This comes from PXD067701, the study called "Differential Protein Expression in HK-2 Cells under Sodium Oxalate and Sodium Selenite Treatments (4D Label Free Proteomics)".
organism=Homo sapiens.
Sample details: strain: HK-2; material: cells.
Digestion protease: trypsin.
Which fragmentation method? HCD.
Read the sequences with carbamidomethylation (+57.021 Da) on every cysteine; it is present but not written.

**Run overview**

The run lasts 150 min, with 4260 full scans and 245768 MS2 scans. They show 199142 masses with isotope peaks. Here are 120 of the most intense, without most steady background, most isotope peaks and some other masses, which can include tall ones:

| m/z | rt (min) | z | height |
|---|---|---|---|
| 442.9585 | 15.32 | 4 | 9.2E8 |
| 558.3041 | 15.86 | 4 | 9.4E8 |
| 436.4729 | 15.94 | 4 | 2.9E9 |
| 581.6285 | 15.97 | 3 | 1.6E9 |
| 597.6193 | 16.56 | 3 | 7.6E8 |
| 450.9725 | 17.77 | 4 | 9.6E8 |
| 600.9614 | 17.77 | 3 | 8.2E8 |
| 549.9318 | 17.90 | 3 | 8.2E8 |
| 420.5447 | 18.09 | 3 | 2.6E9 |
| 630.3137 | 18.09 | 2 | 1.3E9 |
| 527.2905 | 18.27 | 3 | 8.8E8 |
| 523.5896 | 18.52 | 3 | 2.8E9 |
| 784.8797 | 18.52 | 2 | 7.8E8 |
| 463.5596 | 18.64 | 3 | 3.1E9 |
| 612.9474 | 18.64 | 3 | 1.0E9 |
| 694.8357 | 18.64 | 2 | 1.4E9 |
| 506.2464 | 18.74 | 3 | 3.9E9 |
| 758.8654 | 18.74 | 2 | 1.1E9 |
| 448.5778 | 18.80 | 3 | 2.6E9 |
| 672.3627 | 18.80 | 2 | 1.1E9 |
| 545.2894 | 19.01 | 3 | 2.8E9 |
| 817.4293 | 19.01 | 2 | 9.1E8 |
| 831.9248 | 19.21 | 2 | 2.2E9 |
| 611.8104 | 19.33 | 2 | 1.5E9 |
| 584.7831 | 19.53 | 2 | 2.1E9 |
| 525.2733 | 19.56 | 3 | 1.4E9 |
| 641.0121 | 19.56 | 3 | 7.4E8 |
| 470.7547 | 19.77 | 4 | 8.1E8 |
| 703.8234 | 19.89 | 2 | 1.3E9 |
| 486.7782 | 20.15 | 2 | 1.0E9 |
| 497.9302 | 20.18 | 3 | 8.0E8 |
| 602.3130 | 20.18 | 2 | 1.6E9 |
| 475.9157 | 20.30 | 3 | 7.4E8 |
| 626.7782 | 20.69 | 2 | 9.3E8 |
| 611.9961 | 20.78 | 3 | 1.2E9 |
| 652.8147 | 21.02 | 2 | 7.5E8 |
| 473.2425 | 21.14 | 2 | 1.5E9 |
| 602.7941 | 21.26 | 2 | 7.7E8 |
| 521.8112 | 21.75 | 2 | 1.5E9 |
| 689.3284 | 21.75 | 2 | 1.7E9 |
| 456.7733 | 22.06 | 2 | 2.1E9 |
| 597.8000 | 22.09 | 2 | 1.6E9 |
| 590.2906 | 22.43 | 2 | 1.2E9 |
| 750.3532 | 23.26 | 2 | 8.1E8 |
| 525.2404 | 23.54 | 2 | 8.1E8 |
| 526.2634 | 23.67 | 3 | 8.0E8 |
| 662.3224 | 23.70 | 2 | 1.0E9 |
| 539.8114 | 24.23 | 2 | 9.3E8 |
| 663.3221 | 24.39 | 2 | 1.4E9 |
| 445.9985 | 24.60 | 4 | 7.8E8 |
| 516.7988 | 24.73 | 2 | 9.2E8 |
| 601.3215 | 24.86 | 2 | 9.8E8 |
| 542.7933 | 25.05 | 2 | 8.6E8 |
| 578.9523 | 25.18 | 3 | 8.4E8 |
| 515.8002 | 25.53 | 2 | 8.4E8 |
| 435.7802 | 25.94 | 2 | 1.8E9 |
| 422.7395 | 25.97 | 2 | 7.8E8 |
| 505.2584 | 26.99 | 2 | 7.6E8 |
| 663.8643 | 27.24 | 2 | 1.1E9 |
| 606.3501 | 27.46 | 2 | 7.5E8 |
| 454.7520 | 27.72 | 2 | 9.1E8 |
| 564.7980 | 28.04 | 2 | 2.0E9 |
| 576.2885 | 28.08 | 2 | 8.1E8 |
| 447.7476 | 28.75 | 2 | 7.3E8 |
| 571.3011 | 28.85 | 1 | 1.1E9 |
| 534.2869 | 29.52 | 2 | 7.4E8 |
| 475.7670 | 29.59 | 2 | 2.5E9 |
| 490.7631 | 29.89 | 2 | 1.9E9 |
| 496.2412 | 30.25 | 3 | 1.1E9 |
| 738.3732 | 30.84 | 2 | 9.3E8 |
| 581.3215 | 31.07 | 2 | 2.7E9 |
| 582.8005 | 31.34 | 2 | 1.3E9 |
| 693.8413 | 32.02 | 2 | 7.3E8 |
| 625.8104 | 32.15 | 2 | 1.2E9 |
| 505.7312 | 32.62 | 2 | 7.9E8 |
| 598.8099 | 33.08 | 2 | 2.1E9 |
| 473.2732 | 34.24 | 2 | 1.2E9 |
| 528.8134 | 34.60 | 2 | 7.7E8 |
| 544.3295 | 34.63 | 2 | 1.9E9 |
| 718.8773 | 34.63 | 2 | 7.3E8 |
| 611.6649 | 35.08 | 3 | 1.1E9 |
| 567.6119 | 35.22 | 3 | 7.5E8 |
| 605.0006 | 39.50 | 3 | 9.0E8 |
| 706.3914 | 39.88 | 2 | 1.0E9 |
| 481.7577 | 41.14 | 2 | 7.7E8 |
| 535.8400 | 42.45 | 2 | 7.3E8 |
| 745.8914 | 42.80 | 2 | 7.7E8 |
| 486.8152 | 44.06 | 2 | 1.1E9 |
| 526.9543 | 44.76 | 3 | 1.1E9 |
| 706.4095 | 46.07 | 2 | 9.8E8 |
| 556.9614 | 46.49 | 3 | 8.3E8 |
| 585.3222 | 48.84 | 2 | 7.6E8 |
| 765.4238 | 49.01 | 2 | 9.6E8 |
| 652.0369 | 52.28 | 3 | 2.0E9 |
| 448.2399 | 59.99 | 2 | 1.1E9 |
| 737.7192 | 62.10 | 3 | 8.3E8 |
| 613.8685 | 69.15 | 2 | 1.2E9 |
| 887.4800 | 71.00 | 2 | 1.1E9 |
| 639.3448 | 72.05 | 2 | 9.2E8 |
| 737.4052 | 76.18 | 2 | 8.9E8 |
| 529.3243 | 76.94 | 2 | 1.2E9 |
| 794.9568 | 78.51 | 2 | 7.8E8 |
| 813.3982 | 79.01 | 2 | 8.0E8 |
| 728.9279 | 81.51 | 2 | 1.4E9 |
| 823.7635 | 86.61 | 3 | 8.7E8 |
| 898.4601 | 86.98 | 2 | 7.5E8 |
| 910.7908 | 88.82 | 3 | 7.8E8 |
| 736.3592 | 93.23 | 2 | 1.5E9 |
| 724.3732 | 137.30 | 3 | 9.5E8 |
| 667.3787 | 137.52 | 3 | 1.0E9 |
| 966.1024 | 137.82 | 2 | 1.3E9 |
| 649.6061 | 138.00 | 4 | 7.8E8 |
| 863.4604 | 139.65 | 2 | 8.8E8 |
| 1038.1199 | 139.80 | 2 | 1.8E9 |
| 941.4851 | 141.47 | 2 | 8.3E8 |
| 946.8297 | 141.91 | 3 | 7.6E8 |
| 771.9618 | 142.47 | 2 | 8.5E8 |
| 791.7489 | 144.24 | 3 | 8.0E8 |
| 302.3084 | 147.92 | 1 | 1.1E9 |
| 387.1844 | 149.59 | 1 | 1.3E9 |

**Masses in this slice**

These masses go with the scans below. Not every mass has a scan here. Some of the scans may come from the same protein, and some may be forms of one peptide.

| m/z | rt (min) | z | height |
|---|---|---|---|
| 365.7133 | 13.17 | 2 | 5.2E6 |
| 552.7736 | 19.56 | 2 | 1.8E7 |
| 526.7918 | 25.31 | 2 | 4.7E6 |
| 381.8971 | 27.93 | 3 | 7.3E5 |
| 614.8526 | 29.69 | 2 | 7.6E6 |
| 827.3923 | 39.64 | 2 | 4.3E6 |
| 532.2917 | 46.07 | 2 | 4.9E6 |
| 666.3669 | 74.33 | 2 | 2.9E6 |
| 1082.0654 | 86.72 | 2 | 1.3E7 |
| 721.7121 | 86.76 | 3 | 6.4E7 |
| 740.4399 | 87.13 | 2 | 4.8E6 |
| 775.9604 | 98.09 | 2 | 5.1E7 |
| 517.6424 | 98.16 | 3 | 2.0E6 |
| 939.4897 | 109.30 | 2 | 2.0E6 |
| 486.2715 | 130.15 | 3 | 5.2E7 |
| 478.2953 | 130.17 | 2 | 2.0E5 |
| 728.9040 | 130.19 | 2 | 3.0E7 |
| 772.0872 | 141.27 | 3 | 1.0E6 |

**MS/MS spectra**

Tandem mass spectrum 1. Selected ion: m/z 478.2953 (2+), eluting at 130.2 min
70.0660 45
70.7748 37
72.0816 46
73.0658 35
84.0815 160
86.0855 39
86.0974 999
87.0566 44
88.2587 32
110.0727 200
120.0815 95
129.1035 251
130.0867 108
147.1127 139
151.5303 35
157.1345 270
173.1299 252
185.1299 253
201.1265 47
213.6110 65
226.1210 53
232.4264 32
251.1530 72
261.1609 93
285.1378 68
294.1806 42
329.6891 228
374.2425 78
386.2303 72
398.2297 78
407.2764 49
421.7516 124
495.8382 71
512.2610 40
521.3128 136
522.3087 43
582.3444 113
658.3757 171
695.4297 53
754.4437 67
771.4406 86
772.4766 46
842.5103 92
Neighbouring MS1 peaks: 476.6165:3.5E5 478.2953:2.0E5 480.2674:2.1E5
Labelled peaks: y1 = 147.1127 | y2 = 261.1609 | y3 = 374.2425 | y4 = 521.3128 | y5 = 658.3757 | y5 2+ = 329.6891 | y6 2+ = 386.2303 | y7 2+ = 421.7516 | b2 = 185.1299 | b5 = 582.3444 | b6 = 695.4297 | y1-H2O = 129.1035 | y1-NH3 = 130.0867 | a2 = 157.1345 | int. LH = 251.1530 | int. HF = 285.1378 | Imm-K-NH3 = 84.0815 | Imm-L/I = 86.0974 | Imm-N = 87.0566 | Imm-H = 110.0727 | Imm-F = 120.0815
Candidates:
1. LALHFLNK: 0.99
From: T-complex protein 1 subunit delta (CCT4, P50991)

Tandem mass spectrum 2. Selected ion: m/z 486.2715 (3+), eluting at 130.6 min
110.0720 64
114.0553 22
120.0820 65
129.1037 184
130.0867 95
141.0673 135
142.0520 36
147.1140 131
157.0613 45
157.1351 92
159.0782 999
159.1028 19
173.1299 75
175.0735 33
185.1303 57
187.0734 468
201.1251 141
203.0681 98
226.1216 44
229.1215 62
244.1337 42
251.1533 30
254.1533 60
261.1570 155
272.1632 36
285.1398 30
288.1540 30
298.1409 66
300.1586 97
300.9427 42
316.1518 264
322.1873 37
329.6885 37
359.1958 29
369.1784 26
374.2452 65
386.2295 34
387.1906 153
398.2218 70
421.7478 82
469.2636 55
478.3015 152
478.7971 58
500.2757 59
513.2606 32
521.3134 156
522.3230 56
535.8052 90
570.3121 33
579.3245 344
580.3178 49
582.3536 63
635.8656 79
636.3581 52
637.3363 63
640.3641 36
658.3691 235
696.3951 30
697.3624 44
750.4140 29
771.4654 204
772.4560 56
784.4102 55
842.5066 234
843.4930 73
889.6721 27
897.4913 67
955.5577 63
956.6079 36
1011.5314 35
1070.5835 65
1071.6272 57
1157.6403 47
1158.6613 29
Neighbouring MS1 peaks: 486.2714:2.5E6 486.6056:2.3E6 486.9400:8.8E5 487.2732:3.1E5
Compared with scan 1, the neutral mass is about 501.22 Da heavier. Shared peaks include scan 1's y1, y2, y3, y4, y5, y5 2+, y6 2+ and y7 2+.
Labelled peaks: y1 = 147.1140 | y2 = 261.1570 | y3 = 374.2452 | y4 = 521.3134 | y5 = 658.3691 | y5 2+ = 329.6885 | y6 = 771.4654 | y6 2+ = 386.2295 | y7 = 842.5066 | y7 2+ = 421.7478 | y8 2+ = 478.3015 | y9 = 1070.5835 | y9 2+ = 535.8052 | y10 = 1157.6403 | y10 2+ = 579.3245 | y11 2+ = 635.8656 | b2 = 187.0734 | b3 = 300.1586 | b4 = 387.1906 | y1-H2O = 129.1037 | y1-NH3 = 130.0867 | y2-NH3 = 244.1337 | y10-H2O 2+ = 570.3121 | b4-H2O = 369.1784 | a2 = 159.0782 | a3 = 272.1632 | a4 = 359.1958 | int. AL-CO = 157.1351 | int. LS-CO = 173.1299 | int. SD-CO = 175.0735 | int. AL = 185.1303 | int. LS = 201.1251 | int. SD = 203.0681 | int. DL = 229.1215 | int. LH = 251.1533 | int. LSD-H2O = 298.1409 | int. LSD = 316.1518 | int. ALH = 322.1873 | int. LHF = 398.2218 | Imm-H = 110.0720 | Imm-F = 120.0820
Candidates:
1. DALSDLALHFLNK: 0.99
From: T-complex protein 1 subunit delta (CCT4, P50991)

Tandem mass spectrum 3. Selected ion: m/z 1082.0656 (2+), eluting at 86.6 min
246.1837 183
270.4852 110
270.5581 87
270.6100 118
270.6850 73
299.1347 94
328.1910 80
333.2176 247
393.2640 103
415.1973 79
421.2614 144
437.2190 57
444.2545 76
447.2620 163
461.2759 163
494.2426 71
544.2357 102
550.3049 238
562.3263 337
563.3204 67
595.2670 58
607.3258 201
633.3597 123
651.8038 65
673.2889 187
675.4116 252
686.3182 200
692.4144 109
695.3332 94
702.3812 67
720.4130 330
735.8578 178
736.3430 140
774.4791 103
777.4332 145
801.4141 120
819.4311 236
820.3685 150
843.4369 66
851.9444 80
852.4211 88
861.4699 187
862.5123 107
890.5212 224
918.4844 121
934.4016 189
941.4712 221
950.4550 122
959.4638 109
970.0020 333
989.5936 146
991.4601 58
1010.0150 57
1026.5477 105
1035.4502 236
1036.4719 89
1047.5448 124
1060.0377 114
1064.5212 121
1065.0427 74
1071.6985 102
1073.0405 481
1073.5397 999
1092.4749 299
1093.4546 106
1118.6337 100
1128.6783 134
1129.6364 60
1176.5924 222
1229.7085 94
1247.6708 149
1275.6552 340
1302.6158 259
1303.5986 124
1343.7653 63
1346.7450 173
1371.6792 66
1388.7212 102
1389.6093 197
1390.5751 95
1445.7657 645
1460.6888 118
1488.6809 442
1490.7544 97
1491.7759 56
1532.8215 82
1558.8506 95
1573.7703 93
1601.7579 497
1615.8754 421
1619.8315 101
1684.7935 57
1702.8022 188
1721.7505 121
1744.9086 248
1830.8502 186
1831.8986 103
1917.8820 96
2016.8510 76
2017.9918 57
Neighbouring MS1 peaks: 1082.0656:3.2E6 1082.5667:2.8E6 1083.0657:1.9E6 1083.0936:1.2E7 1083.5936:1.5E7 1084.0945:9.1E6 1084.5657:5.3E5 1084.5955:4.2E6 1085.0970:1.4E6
Labelled peaks: y2 = 246.1837 | y3 = 333.2176 | y4 = 461.2759 | y5 = 562.3263 | y6 = 675.4116 | y7 = 774.4791 | y11 = 1128.6783 | y12 = 1229.7085 | y13 = 1343.7653 | y15 = 1619.8315 | b3 = 415.1973 | b4 = 544.2357 | b5 = 673.2889 | b6 = 820.3685 | b7 = 934.4016 | b8 = 1035.4502 | b9 = 1092.4749 | b10 2+ = 595.2670 | b11 = 1302.6158 | b11 2+ = 651.8038 | b12 = 1389.6093 | b12 2+ = 695.3332 | b13 = 1488.6809 | b14 = 1601.7579 | b14 2+ = 801.4141 | b15 = 1702.8022 | b16 = 1830.8502 | b17 = 1917.8820 | b17 2+ = 959.4638 | y4-NH3 = 444.2545 | b12-H2O 2+ = 686.3182 | b13-H2O 2+ = 735.8578 | b13-NH3 2+ = 736.3430 | b15-H2O = 1684.7935 | b17-H2O 2+ = 950.4550 | precursor-H2O 2+ = 1073.0405 | precursor-NH3 2+ = 1073.5397
Candidates:
1. REEEEFNTGPLSVLTQSVK: 0.99
From: Small nuclear ribonucleoprotein Sm D2 (SNRPD2, P62316)

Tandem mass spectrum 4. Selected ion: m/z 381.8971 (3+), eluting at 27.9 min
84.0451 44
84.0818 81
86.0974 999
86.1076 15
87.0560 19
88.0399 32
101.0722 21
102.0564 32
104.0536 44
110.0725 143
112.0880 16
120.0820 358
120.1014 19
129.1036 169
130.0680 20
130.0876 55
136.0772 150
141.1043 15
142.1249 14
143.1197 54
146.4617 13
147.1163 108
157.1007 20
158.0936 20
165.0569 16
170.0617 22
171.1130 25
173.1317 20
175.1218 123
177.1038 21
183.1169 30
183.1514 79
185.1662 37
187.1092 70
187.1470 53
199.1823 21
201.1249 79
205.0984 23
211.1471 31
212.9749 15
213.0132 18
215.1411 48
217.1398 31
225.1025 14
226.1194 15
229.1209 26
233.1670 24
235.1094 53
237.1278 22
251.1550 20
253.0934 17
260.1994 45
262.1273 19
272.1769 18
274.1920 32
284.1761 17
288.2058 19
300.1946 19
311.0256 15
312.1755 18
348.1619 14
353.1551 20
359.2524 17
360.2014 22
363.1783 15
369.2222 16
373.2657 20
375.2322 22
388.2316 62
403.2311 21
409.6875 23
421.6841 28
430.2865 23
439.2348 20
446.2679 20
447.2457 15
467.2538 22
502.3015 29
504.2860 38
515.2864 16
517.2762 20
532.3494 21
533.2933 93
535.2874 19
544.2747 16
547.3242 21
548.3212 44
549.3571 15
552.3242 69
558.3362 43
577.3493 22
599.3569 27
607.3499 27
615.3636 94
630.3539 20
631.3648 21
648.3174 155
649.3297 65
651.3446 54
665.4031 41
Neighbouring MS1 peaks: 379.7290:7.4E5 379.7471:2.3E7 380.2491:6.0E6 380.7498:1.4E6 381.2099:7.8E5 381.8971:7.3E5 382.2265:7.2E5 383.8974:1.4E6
Labelled peaks: nothing assigned
Candidates: no peptide assigned

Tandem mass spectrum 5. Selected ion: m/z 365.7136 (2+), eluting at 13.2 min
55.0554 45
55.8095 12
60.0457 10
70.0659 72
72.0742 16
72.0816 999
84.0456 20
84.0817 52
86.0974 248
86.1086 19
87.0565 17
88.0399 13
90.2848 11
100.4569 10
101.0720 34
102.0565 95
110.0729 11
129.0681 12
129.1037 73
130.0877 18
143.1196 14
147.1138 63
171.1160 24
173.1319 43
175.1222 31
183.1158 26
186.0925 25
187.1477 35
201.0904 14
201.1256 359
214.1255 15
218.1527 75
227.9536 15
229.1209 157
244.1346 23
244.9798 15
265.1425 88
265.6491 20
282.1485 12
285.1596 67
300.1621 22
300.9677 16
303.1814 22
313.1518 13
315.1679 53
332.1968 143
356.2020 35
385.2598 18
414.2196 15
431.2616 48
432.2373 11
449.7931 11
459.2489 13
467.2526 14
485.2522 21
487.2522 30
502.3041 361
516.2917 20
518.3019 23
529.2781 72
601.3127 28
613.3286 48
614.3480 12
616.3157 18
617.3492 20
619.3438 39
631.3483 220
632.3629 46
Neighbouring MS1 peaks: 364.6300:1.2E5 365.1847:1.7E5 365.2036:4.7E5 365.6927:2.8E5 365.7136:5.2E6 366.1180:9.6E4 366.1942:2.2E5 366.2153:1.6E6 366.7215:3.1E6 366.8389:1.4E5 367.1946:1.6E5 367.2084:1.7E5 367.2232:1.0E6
Labelled peaks: y1 = 147.1138 | y2 = 218.1527 | y3 = 332.1968 | y4 = 431.2616 | y5 = 502.3041 | y6 = 631.3483 | b2 = 229.1209 | b3 = 300.1621 | y1-H2O = 129.1037 | y1-NH3 = 130.0877 | y3-NH3 = 315.1679 | b3-H2O = 282.1485 | a2 = 201.1256 | int. AV-CO = 143.1196 | int. AV = 171.1160 | int. EA = 201.0904 | int. AVN = 285.1596 | Imm-V = 72.0816 | Imm-E-H2O = 84.0456 | Imm-K-NH3 = 84.0817 | Imm-N = 87.0565 | Imm-E = 102.0565
Candidates:
1. VEAVNAK: 0.99
From: Myosin-3 (MYH3, P11055) (or a close relative)

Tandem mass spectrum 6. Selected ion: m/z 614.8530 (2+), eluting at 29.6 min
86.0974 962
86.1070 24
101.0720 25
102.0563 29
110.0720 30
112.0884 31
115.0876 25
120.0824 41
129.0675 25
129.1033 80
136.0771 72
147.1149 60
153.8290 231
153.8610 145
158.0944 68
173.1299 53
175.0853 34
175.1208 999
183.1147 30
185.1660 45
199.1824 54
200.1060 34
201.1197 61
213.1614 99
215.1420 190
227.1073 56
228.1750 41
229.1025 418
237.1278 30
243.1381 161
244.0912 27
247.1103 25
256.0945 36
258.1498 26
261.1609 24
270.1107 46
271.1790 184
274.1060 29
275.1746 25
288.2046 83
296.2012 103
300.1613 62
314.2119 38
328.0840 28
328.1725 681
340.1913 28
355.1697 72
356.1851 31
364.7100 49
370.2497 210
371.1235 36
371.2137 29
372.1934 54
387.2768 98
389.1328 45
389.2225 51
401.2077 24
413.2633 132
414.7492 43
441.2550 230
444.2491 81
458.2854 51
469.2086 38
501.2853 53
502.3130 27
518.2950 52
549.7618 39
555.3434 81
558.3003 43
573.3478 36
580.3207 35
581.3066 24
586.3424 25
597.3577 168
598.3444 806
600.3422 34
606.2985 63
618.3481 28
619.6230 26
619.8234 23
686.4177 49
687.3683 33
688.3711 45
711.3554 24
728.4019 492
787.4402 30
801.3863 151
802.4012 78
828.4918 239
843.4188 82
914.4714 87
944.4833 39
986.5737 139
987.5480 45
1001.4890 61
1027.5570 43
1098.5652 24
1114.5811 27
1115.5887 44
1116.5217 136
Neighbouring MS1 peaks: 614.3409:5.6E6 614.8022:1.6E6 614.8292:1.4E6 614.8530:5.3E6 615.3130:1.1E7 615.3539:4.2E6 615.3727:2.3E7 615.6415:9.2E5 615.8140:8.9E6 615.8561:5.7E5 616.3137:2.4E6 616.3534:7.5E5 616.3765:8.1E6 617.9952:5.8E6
Labelled peaks: y1 = 147.1149 | y2 = 275.1746 | y5 = 618.3481 | y7 = 828.4918 | y7 2+ = 414.7492 | y9 = 986.5737 | y10 = 1115.5887 | y10 2+ = 558.3003 | b2 = 243.1381 | b3 = 300.1613 | b4 = 401.2077 | y1-H2O = 129.1033 | y2-NH3 = 258.1498 | y3-H2O = 370.2497 | y5-H2O = 600.3422 | y10-NH3 = 1098.5652 | a2 = 215.1420 | Imm-L/I = 86.0974 | Imm-Q = 101.0720 | Imm-E = 102.0563
Candidates:
1. IEGTPLETIQK: 0.75
2. other: 0.25
From: NADH dehydrogenase [ubiquinone] 1 beta subcomplex subunit 3 (NDUFB3, O43676), if the peptide is right

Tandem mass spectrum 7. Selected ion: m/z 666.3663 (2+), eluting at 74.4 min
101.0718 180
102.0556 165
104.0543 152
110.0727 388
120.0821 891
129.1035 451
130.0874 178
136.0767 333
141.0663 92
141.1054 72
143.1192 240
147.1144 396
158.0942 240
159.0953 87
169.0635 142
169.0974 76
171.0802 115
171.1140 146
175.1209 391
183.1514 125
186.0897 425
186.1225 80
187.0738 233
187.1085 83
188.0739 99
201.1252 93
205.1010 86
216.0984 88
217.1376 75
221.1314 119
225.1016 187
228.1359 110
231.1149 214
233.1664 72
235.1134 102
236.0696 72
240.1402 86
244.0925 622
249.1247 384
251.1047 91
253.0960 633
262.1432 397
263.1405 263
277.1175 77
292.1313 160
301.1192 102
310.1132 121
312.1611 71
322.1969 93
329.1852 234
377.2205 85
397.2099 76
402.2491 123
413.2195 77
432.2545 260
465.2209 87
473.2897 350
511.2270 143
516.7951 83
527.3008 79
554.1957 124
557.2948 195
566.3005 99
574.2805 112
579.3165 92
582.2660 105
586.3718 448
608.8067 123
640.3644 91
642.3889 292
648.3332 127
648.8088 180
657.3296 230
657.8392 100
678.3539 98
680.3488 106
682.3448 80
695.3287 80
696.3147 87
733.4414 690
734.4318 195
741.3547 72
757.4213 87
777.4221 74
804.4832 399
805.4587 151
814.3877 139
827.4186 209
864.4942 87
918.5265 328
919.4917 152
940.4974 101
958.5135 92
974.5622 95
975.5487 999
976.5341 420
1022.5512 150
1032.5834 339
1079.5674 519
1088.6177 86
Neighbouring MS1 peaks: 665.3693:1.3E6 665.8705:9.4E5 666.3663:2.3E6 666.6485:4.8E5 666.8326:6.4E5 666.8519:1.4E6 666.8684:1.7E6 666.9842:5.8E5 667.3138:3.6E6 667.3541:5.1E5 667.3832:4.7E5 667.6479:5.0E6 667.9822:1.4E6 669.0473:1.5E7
Labelled peaks: nothing assigned
Candidates: not identified

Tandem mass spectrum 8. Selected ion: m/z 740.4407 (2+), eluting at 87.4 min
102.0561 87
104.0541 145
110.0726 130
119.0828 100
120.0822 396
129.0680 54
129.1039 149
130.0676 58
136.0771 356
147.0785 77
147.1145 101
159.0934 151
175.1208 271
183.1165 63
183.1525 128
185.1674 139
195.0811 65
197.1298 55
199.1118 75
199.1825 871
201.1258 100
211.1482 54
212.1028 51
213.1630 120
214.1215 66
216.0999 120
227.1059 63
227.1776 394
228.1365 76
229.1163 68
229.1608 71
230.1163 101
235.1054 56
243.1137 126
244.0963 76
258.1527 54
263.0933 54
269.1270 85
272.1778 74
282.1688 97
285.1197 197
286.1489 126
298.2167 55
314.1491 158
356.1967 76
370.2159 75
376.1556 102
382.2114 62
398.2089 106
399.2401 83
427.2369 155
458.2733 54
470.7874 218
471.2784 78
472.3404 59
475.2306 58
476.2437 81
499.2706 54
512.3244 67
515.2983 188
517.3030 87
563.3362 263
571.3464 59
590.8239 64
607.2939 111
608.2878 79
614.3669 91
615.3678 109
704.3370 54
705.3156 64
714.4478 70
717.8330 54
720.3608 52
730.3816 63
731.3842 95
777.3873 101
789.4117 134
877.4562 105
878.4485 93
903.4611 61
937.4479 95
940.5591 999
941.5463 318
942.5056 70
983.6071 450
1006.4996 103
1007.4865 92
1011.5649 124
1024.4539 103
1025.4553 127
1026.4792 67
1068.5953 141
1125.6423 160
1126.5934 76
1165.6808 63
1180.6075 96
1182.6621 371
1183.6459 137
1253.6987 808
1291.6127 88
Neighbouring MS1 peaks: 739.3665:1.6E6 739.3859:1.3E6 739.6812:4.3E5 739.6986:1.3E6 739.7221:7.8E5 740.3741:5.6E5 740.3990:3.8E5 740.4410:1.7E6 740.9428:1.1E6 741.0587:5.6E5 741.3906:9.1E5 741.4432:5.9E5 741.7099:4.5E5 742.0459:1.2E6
Labelled peaks: y1 = 175.1208 | y6 = 714.4478 | y8 = 940.5591 | y8 2+ = 470.7874 | y11 = 1125.6423 | y12 = 1182.6621 | y13 = 1253.6987 | b2 = 227.1776 | b3 = 298.2167 | a2 = 199.1825 | int. AGGG = 243.1137 | Imm-E = 102.0561
Candidates:
1. LIAGGGAPEIELALR: 0.99
From: T-complex protein 1 subunit delta (CCT4, P50991)

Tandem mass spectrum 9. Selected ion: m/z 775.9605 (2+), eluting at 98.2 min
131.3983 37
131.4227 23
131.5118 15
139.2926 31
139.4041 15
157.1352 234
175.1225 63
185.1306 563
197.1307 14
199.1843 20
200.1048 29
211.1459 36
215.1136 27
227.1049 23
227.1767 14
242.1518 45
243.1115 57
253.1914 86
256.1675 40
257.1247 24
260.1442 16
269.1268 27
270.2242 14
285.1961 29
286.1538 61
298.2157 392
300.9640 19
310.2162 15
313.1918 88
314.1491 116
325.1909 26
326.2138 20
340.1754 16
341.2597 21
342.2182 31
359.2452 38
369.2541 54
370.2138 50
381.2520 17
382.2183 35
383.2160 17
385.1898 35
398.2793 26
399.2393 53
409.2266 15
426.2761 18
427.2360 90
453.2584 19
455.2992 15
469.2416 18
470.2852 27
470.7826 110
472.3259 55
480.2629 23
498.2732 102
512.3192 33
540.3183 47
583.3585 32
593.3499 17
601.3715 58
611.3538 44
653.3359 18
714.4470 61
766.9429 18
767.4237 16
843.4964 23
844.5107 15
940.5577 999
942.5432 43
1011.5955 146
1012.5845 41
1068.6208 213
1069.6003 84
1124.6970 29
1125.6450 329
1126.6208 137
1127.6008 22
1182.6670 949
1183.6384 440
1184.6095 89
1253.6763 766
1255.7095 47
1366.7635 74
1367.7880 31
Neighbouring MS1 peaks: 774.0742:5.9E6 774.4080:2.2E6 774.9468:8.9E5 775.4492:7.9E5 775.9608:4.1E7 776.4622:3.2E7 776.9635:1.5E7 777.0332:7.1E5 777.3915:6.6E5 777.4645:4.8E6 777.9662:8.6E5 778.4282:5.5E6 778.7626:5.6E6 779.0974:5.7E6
Against scan 8, the neutral mass is about 71.04 Da heavier. Recurring here: scan 8's y1, y6, y8, y8 2+, y11, y12 and y13. Moved by the same mass: scan 8's b2 to 298.2157 (b3 here), b3 to 369.2541 (b4 here).
Labelled peaks: y1 = 175.1225 | y3 = 359.2452 | y4 = 472.3259 | y5 = 601.3715 | y6 = 714.4470 | y7 = 843.4964 | y8 = 940.5577 | y8 2+ = 470.7826 | y9 = 1011.5955 | y10 = 1068.6208 | y11 = 1125.6450 | y12 = 1182.6670 | y13 = 1253.6763 | y14 = 1366.7635 | b2 = 185.1306 | b3 = 298.2157 | b4 = 369.2541 | b5 = 426.2761 | b7 = 540.3183 | b8 = 611.3538 | y3-NH3 = 342.2182 | y4-NH3 = 455.2992 | y5-H2O = 583.3585 | b8-H2O = 593.3499 | a2 = 157.1352 | a3 = 270.2242 | a4 = 341.2597 | a5 = 398.2793 | precursor-H2O 2+ = 766.9429 | int. LI-CO = 199.1843 | int. PE = 227.1049 | int. LI = 227.1767 | int. IAG = 242.1518 | int. AGGG = 243.1115
Candidates:
1. ALIAGGGAPEIELALR: 0.99
From: T-complex protein 1 subunit delta (CCT4, P50991)

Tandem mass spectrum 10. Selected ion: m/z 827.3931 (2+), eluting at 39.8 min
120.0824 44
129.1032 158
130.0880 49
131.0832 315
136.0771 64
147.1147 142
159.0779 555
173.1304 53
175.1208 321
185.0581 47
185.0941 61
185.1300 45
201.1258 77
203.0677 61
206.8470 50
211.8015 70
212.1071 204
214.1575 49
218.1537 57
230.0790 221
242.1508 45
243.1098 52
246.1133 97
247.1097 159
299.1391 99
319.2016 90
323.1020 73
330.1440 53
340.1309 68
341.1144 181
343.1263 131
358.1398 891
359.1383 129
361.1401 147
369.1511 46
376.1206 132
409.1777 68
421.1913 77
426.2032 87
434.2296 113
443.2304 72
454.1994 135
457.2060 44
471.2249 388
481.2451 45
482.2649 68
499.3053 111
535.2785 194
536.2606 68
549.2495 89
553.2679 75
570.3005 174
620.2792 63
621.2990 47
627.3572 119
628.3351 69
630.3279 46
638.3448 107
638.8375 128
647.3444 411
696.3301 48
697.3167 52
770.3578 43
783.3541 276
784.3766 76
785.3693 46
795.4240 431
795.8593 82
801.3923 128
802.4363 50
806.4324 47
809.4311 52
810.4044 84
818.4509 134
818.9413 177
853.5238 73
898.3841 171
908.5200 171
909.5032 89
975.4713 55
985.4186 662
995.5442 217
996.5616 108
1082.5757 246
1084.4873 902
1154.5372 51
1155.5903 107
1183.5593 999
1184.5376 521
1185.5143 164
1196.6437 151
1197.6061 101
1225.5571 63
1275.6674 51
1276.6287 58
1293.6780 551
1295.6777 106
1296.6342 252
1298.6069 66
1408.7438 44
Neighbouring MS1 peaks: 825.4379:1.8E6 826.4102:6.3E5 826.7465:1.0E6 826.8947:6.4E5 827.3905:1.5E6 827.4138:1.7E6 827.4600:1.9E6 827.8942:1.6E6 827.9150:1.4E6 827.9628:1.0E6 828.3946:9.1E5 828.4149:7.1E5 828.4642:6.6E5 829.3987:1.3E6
Labelled peaks: y1 = 175.1208 | y3 = 421.1913 | y4 = 549.2495 | y5 = 620.2792 | y6 = 783.3541 | y7 = 898.3841 | y8 = 985.4186 | y9 = 1084.4873 | y10 = 1183.5593 | y11 = 1296.6342 | b2 = 230.0790 | b3 = 358.1398 | b4 = 471.2249 | b5 = 570.3005 | b3-H2O = 340.1309 | b3-NH3 = 341.1144 | b4-NH3 = 454.1994 | b5-NH3 = 553.2679 | a3 = 330.1440 | a4 = 443.2304 | Imm-Y = 136.0771
Candidates:
1. DNQIVVSDYAQMDR: 0.99
From: T-complex protein 1 subunit delta (CCT4, P50991)

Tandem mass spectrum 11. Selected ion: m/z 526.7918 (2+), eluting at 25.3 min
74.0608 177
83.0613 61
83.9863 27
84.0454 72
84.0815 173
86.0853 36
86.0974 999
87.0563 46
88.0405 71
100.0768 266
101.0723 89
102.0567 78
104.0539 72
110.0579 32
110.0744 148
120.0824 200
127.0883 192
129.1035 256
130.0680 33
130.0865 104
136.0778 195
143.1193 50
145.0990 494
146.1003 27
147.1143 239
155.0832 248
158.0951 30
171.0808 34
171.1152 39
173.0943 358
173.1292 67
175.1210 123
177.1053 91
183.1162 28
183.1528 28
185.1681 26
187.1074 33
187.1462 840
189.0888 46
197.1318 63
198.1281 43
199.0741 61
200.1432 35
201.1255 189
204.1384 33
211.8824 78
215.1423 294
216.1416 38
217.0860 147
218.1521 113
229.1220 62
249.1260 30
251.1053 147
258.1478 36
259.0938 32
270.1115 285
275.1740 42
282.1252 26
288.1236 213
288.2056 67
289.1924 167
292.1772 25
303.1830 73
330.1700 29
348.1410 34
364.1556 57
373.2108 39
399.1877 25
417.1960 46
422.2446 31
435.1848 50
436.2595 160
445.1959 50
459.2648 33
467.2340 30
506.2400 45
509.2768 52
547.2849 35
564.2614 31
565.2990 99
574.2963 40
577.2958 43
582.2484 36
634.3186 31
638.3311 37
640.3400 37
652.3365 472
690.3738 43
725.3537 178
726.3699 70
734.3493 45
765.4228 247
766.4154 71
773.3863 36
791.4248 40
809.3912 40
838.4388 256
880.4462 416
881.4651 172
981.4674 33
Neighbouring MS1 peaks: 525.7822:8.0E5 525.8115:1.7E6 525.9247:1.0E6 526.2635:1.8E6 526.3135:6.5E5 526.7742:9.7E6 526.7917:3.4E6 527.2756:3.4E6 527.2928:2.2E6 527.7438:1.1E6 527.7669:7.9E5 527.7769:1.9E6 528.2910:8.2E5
Labelled peaks: y1 = 147.1143 | y2 = 275.1740 | y3 = 422.2446 | y4 = 509.2768 | y6 = 725.3537 | y7 = 838.4388 | b2 = 215.1423 | y1-H2O = 129.1035 | y1-NH3 = 130.0865 | y2-NH3 = 258.1478 | b2-H2O = 197.1318 | a1 = 74.0608 | a2 = 187.1462 | int. ISE = 330.1700 | int. ESF = 364.1556 | Imm-E-H2O = 84.0454 | Imm-K-NH3 = 84.0815 | Imm-L/I = 86.0974 | Imm-Q = 101.0723 | Imm-E = 102.0567 | Imm-F = 120.0824
Candidates:
1. TIISESFQK: 0.90
From: T-complex protein 1 subunit delta (CCT4, P50991)

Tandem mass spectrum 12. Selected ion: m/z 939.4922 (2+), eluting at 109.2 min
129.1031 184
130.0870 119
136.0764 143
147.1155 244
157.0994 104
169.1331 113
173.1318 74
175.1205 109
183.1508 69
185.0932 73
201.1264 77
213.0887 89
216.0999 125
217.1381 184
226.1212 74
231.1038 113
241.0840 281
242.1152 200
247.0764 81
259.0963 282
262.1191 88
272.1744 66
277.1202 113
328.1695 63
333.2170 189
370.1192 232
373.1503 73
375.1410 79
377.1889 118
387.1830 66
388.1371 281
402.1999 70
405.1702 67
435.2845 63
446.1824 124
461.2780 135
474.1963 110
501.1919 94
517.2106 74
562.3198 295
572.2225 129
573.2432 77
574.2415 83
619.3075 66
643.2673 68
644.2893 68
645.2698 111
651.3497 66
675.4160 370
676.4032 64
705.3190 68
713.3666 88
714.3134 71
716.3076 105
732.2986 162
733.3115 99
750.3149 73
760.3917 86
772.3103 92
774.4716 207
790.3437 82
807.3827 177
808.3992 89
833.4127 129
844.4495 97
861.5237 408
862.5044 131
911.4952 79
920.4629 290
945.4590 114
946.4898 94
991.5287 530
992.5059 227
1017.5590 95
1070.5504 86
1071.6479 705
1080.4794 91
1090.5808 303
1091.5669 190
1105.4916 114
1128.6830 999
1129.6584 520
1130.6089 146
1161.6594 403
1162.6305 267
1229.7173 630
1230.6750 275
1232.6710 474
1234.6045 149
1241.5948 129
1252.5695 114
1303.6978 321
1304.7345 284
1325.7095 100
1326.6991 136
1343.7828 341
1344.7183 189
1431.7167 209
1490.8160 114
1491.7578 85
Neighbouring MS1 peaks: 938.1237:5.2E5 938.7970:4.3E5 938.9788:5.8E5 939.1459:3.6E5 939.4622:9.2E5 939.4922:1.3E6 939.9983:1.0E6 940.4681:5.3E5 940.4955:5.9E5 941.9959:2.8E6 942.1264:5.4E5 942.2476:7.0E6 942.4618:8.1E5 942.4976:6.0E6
Compared with scan 3, this peptide measures about 285.15 Da lighter. The peaks in common include that scan's y3, y4, y5, y6, y7, y11, y12 and y13. Moved by the same mass: scan 3's b4 to 259.0963 (b2 here), b5 to 388.1371 (b3 here), b8 to 750.3149 (b6 here).
Labelled peaks: y1 = 147.1155 | y3 = 333.2170 | y4 = 461.2780 | y5 = 562.3198 | y6 = 675.4160 | y7 = 774.4716 | y8 = 861.5237 | y10 = 1071.6479 | y11 = 1128.6830 | y12 = 1229.7173 | y13 = 1343.7828 | y14 = 1490.8160 | b2 = 259.0963 | b3 = 388.1371 | b6 = 750.3149 | y1-H2O = 129.1031 | y1-NH3 = 130.0870 | b2-H2O = 241.0840 | b3-H2O = 370.1192 | b6-H2O = 732.2986 | a2 = 231.1038
Candidates:
1. EEEFNTGPLSVLTQSVK: 0.99
From: Small nuclear ribonucleoprotein Sm D2 (SNRPD2, P62316)

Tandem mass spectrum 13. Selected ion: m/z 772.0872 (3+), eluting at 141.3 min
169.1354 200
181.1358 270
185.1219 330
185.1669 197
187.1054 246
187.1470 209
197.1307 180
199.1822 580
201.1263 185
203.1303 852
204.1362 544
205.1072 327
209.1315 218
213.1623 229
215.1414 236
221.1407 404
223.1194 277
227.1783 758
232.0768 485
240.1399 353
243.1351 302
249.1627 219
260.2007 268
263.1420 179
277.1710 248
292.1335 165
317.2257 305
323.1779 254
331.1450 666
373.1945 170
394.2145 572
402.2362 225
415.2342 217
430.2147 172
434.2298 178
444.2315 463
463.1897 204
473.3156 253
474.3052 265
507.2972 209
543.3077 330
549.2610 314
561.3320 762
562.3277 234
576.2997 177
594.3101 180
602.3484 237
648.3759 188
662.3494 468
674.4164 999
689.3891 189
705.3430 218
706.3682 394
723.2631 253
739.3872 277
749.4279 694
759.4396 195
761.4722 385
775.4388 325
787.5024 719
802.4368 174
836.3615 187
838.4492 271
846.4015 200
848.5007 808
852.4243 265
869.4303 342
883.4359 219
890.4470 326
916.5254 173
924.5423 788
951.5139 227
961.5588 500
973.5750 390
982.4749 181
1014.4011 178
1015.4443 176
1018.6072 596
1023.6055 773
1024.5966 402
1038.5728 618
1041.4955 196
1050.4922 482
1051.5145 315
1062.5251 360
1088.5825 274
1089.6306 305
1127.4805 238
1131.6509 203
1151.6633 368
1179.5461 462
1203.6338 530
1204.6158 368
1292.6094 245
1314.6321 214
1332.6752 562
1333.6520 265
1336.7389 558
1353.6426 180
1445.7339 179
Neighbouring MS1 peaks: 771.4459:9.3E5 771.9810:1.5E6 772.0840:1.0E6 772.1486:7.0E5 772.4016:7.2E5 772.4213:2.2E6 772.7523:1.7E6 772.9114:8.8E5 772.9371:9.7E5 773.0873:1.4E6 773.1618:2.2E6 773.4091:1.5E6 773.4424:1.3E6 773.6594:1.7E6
Labelled peaks: y2 = 204.1362 | y3 = 317.2257 | y5 = 473.3156 | y6 = 602.3484 | y7 = 749.4279 | y8 = 848.5007 | y9 = 961.5588 | y10 = 1089.6306 | b2 = 227.1783 | b7 = 802.4368 | b9 = 1062.5251 | b11 = 1353.6426 | y2-NH3 = 187.1054 | a2 = 199.1822
Candidates:
1. IILPSYDMEYQIVFEGVIGK: 0.99
From: Neuropilin-2 (NRP2, O60462)

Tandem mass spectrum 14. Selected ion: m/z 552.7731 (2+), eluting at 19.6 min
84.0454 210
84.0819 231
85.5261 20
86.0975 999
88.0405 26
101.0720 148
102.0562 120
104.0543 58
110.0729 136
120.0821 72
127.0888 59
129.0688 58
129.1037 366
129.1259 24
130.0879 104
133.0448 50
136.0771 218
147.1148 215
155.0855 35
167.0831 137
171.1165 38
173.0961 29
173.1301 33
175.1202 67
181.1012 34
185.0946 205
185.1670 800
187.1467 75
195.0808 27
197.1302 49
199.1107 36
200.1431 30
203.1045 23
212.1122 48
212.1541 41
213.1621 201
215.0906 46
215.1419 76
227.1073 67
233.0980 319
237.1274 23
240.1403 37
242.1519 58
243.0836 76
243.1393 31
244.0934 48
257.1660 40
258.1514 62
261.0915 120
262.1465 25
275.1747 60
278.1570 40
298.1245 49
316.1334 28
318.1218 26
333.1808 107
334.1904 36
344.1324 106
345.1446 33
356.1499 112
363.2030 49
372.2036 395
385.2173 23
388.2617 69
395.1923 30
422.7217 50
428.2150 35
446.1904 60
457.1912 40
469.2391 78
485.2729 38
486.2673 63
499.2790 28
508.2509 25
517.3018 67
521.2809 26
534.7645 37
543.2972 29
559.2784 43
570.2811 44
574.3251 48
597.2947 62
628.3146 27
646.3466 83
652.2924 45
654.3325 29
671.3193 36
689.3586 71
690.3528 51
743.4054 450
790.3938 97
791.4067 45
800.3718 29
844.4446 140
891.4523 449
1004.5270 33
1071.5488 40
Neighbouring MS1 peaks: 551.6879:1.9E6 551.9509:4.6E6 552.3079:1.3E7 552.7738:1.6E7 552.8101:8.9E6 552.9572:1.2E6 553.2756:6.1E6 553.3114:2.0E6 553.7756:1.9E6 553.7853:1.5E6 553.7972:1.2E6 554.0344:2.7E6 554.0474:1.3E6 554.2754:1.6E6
Labelled peaks: y1 = 147.1148 | y2 = 275.1747 | y3 = 388.2617 | y4 = 517.3018 | y5 = 646.3466 | y6 = 743.4054 | y6 2+ = 372.2036 | y7 = 844.4446 | y7 2+ = 422.7217 | b2 = 261.0915 | y1-H2O = 129.1037 | y1-NH3 = 130.0879 | y2-NH3 = 258.1514 | y4-H2O = 499.2790 | y6-H2O 2+ = 363.2030 | b2-H2O = 243.0836 | b3-H2O = 344.1324 | a1 = 102.0562 | a2 = 233.0980 | int. PEE = 356.1499 | int. PEELQ = 597.2947 | Imm-E-H2O = 84.0454 | Imm-K-NH3 = 84.0819 | Imm-L/I = 86.0975 | Imm-Q = 101.0720 | Imm-M = 104.0543
Candidates:
1. EMTPEELQK: 0.99
From: Small nuclear ribonucleoprotein Sm D2 (SNRPD2, P62316)

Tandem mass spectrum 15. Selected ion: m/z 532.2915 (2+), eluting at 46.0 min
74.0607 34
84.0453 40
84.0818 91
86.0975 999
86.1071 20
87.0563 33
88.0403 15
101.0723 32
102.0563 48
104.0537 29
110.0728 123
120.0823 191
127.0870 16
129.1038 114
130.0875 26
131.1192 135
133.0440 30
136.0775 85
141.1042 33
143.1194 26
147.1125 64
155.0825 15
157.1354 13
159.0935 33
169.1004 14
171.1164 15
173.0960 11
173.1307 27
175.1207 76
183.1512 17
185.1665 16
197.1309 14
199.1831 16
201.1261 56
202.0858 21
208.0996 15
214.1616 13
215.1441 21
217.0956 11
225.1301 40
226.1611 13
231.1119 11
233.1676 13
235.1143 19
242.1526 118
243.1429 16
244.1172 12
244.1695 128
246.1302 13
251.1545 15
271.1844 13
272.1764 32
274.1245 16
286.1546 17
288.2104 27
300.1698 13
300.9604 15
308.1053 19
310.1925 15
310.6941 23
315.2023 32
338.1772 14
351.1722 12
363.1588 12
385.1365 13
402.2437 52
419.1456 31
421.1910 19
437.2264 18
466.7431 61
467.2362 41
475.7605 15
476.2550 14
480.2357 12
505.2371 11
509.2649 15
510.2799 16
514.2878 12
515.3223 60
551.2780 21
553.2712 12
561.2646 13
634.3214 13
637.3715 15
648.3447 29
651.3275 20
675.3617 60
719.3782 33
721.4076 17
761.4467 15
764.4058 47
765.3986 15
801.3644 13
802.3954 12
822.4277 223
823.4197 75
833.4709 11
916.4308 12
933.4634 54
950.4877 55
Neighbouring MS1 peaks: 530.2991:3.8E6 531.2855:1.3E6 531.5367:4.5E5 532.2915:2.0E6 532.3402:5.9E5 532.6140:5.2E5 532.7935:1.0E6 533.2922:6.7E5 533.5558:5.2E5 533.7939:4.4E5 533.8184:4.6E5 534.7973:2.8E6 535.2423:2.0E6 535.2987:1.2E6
Labelled peaks: y1 = 147.1125 | y2 = 244.1695 | y3 = 315.2023 | y4 = 402.2437 | y5 = 515.3223 | y6 = 675.3617 | y6 2+ = 338.1772 | y7 = 822.4277 | y8 = 950.4877 | b2 = 242.1526 | y1-H2O = 129.1038 | y1-NH3 = 130.0875 | y8-NH3 = 933.4634 | y8-H2O 2+ = 466.7431 | y8-NH3 2+ = 467.2362 | b2-NH3 = 225.1301 | b7-H2O = 802.3954 | a2 = 214.1616 | int. AP-CO = 141.1042 | int. AP = 169.1004 | int. LS-CO = 173.1307 | int. LS = 201.1261 | int. CL-CO = 246.1302 | int. CL = 274.1245 | Imm-Q-NH3 = 84.0453 | Imm-K-NH3 = 84.0818 | Imm-L/I = 86.0975 | Imm-Q = 101.0723 | Imm-F = 120.0823 | Imm-C(cam) = 133.0440
Candidates:
1. IQFCLSAPK: 0.99
From: T-complex protein 1 subunit delta (CCT4, P50991)

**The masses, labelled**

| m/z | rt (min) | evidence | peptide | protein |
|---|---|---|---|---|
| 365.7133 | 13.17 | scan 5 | VEAVNAK | MYH3 (or a close relative) |
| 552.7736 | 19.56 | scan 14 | EMTPEELQK | SNRPD2 |
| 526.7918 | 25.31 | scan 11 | TIISESFQK | CCT4 |
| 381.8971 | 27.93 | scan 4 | not assigned | - |
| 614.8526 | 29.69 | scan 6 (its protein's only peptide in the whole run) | IEGTPLETIQK (uncertain) | NDUFB3, if the peptide is right (rests on one peptide) |
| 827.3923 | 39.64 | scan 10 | DNQIVVSDYAQMDR | CCT4 |
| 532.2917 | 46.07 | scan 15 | IQFCLSAPK | CCT4 |
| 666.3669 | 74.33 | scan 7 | not assigned | - |
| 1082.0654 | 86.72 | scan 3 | REEEEFNTGPLSVLTQSVK | SNRPD2 |
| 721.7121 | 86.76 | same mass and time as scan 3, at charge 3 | REEEEFNTGPLSVLTQSVK | SNRPD2 |
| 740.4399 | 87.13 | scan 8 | LIAGGGAPEIELALR | CCT4 |
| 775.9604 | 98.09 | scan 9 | ALIAGGGAPEIELALR | CCT4 |
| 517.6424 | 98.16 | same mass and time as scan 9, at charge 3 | ALIAGGGAPEIELALR | CCT4 |
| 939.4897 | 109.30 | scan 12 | EEEFNTGPLSVLTQSVK | SNRPD2 |
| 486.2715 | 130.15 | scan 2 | DALSDLALHFLNK | CCT4 |
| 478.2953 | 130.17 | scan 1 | LALHFLNK | CCT4 |
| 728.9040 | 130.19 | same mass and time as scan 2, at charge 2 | DALSDLALHFLNK | CCT4 |
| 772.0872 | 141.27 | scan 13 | IILPSYDMEYQIVFEGVIGK | NRP2 |

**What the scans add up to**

- Scans 1, 2, 8, 9, 10, 11 and 15: 7 peptides of T-complex protein 1 subunit delta (CCT4, P50991). These scans cover residues 131-139, 249-257, 261-274, 307-319 and 420-435 of its 539 residues.
- Scans 3, 12 and 14: 3 peptides of Small nuclear ribonucleoprotein Sm D2 (SNRPD2, P62316). These scans cover residues 10-37 of its 118 residues.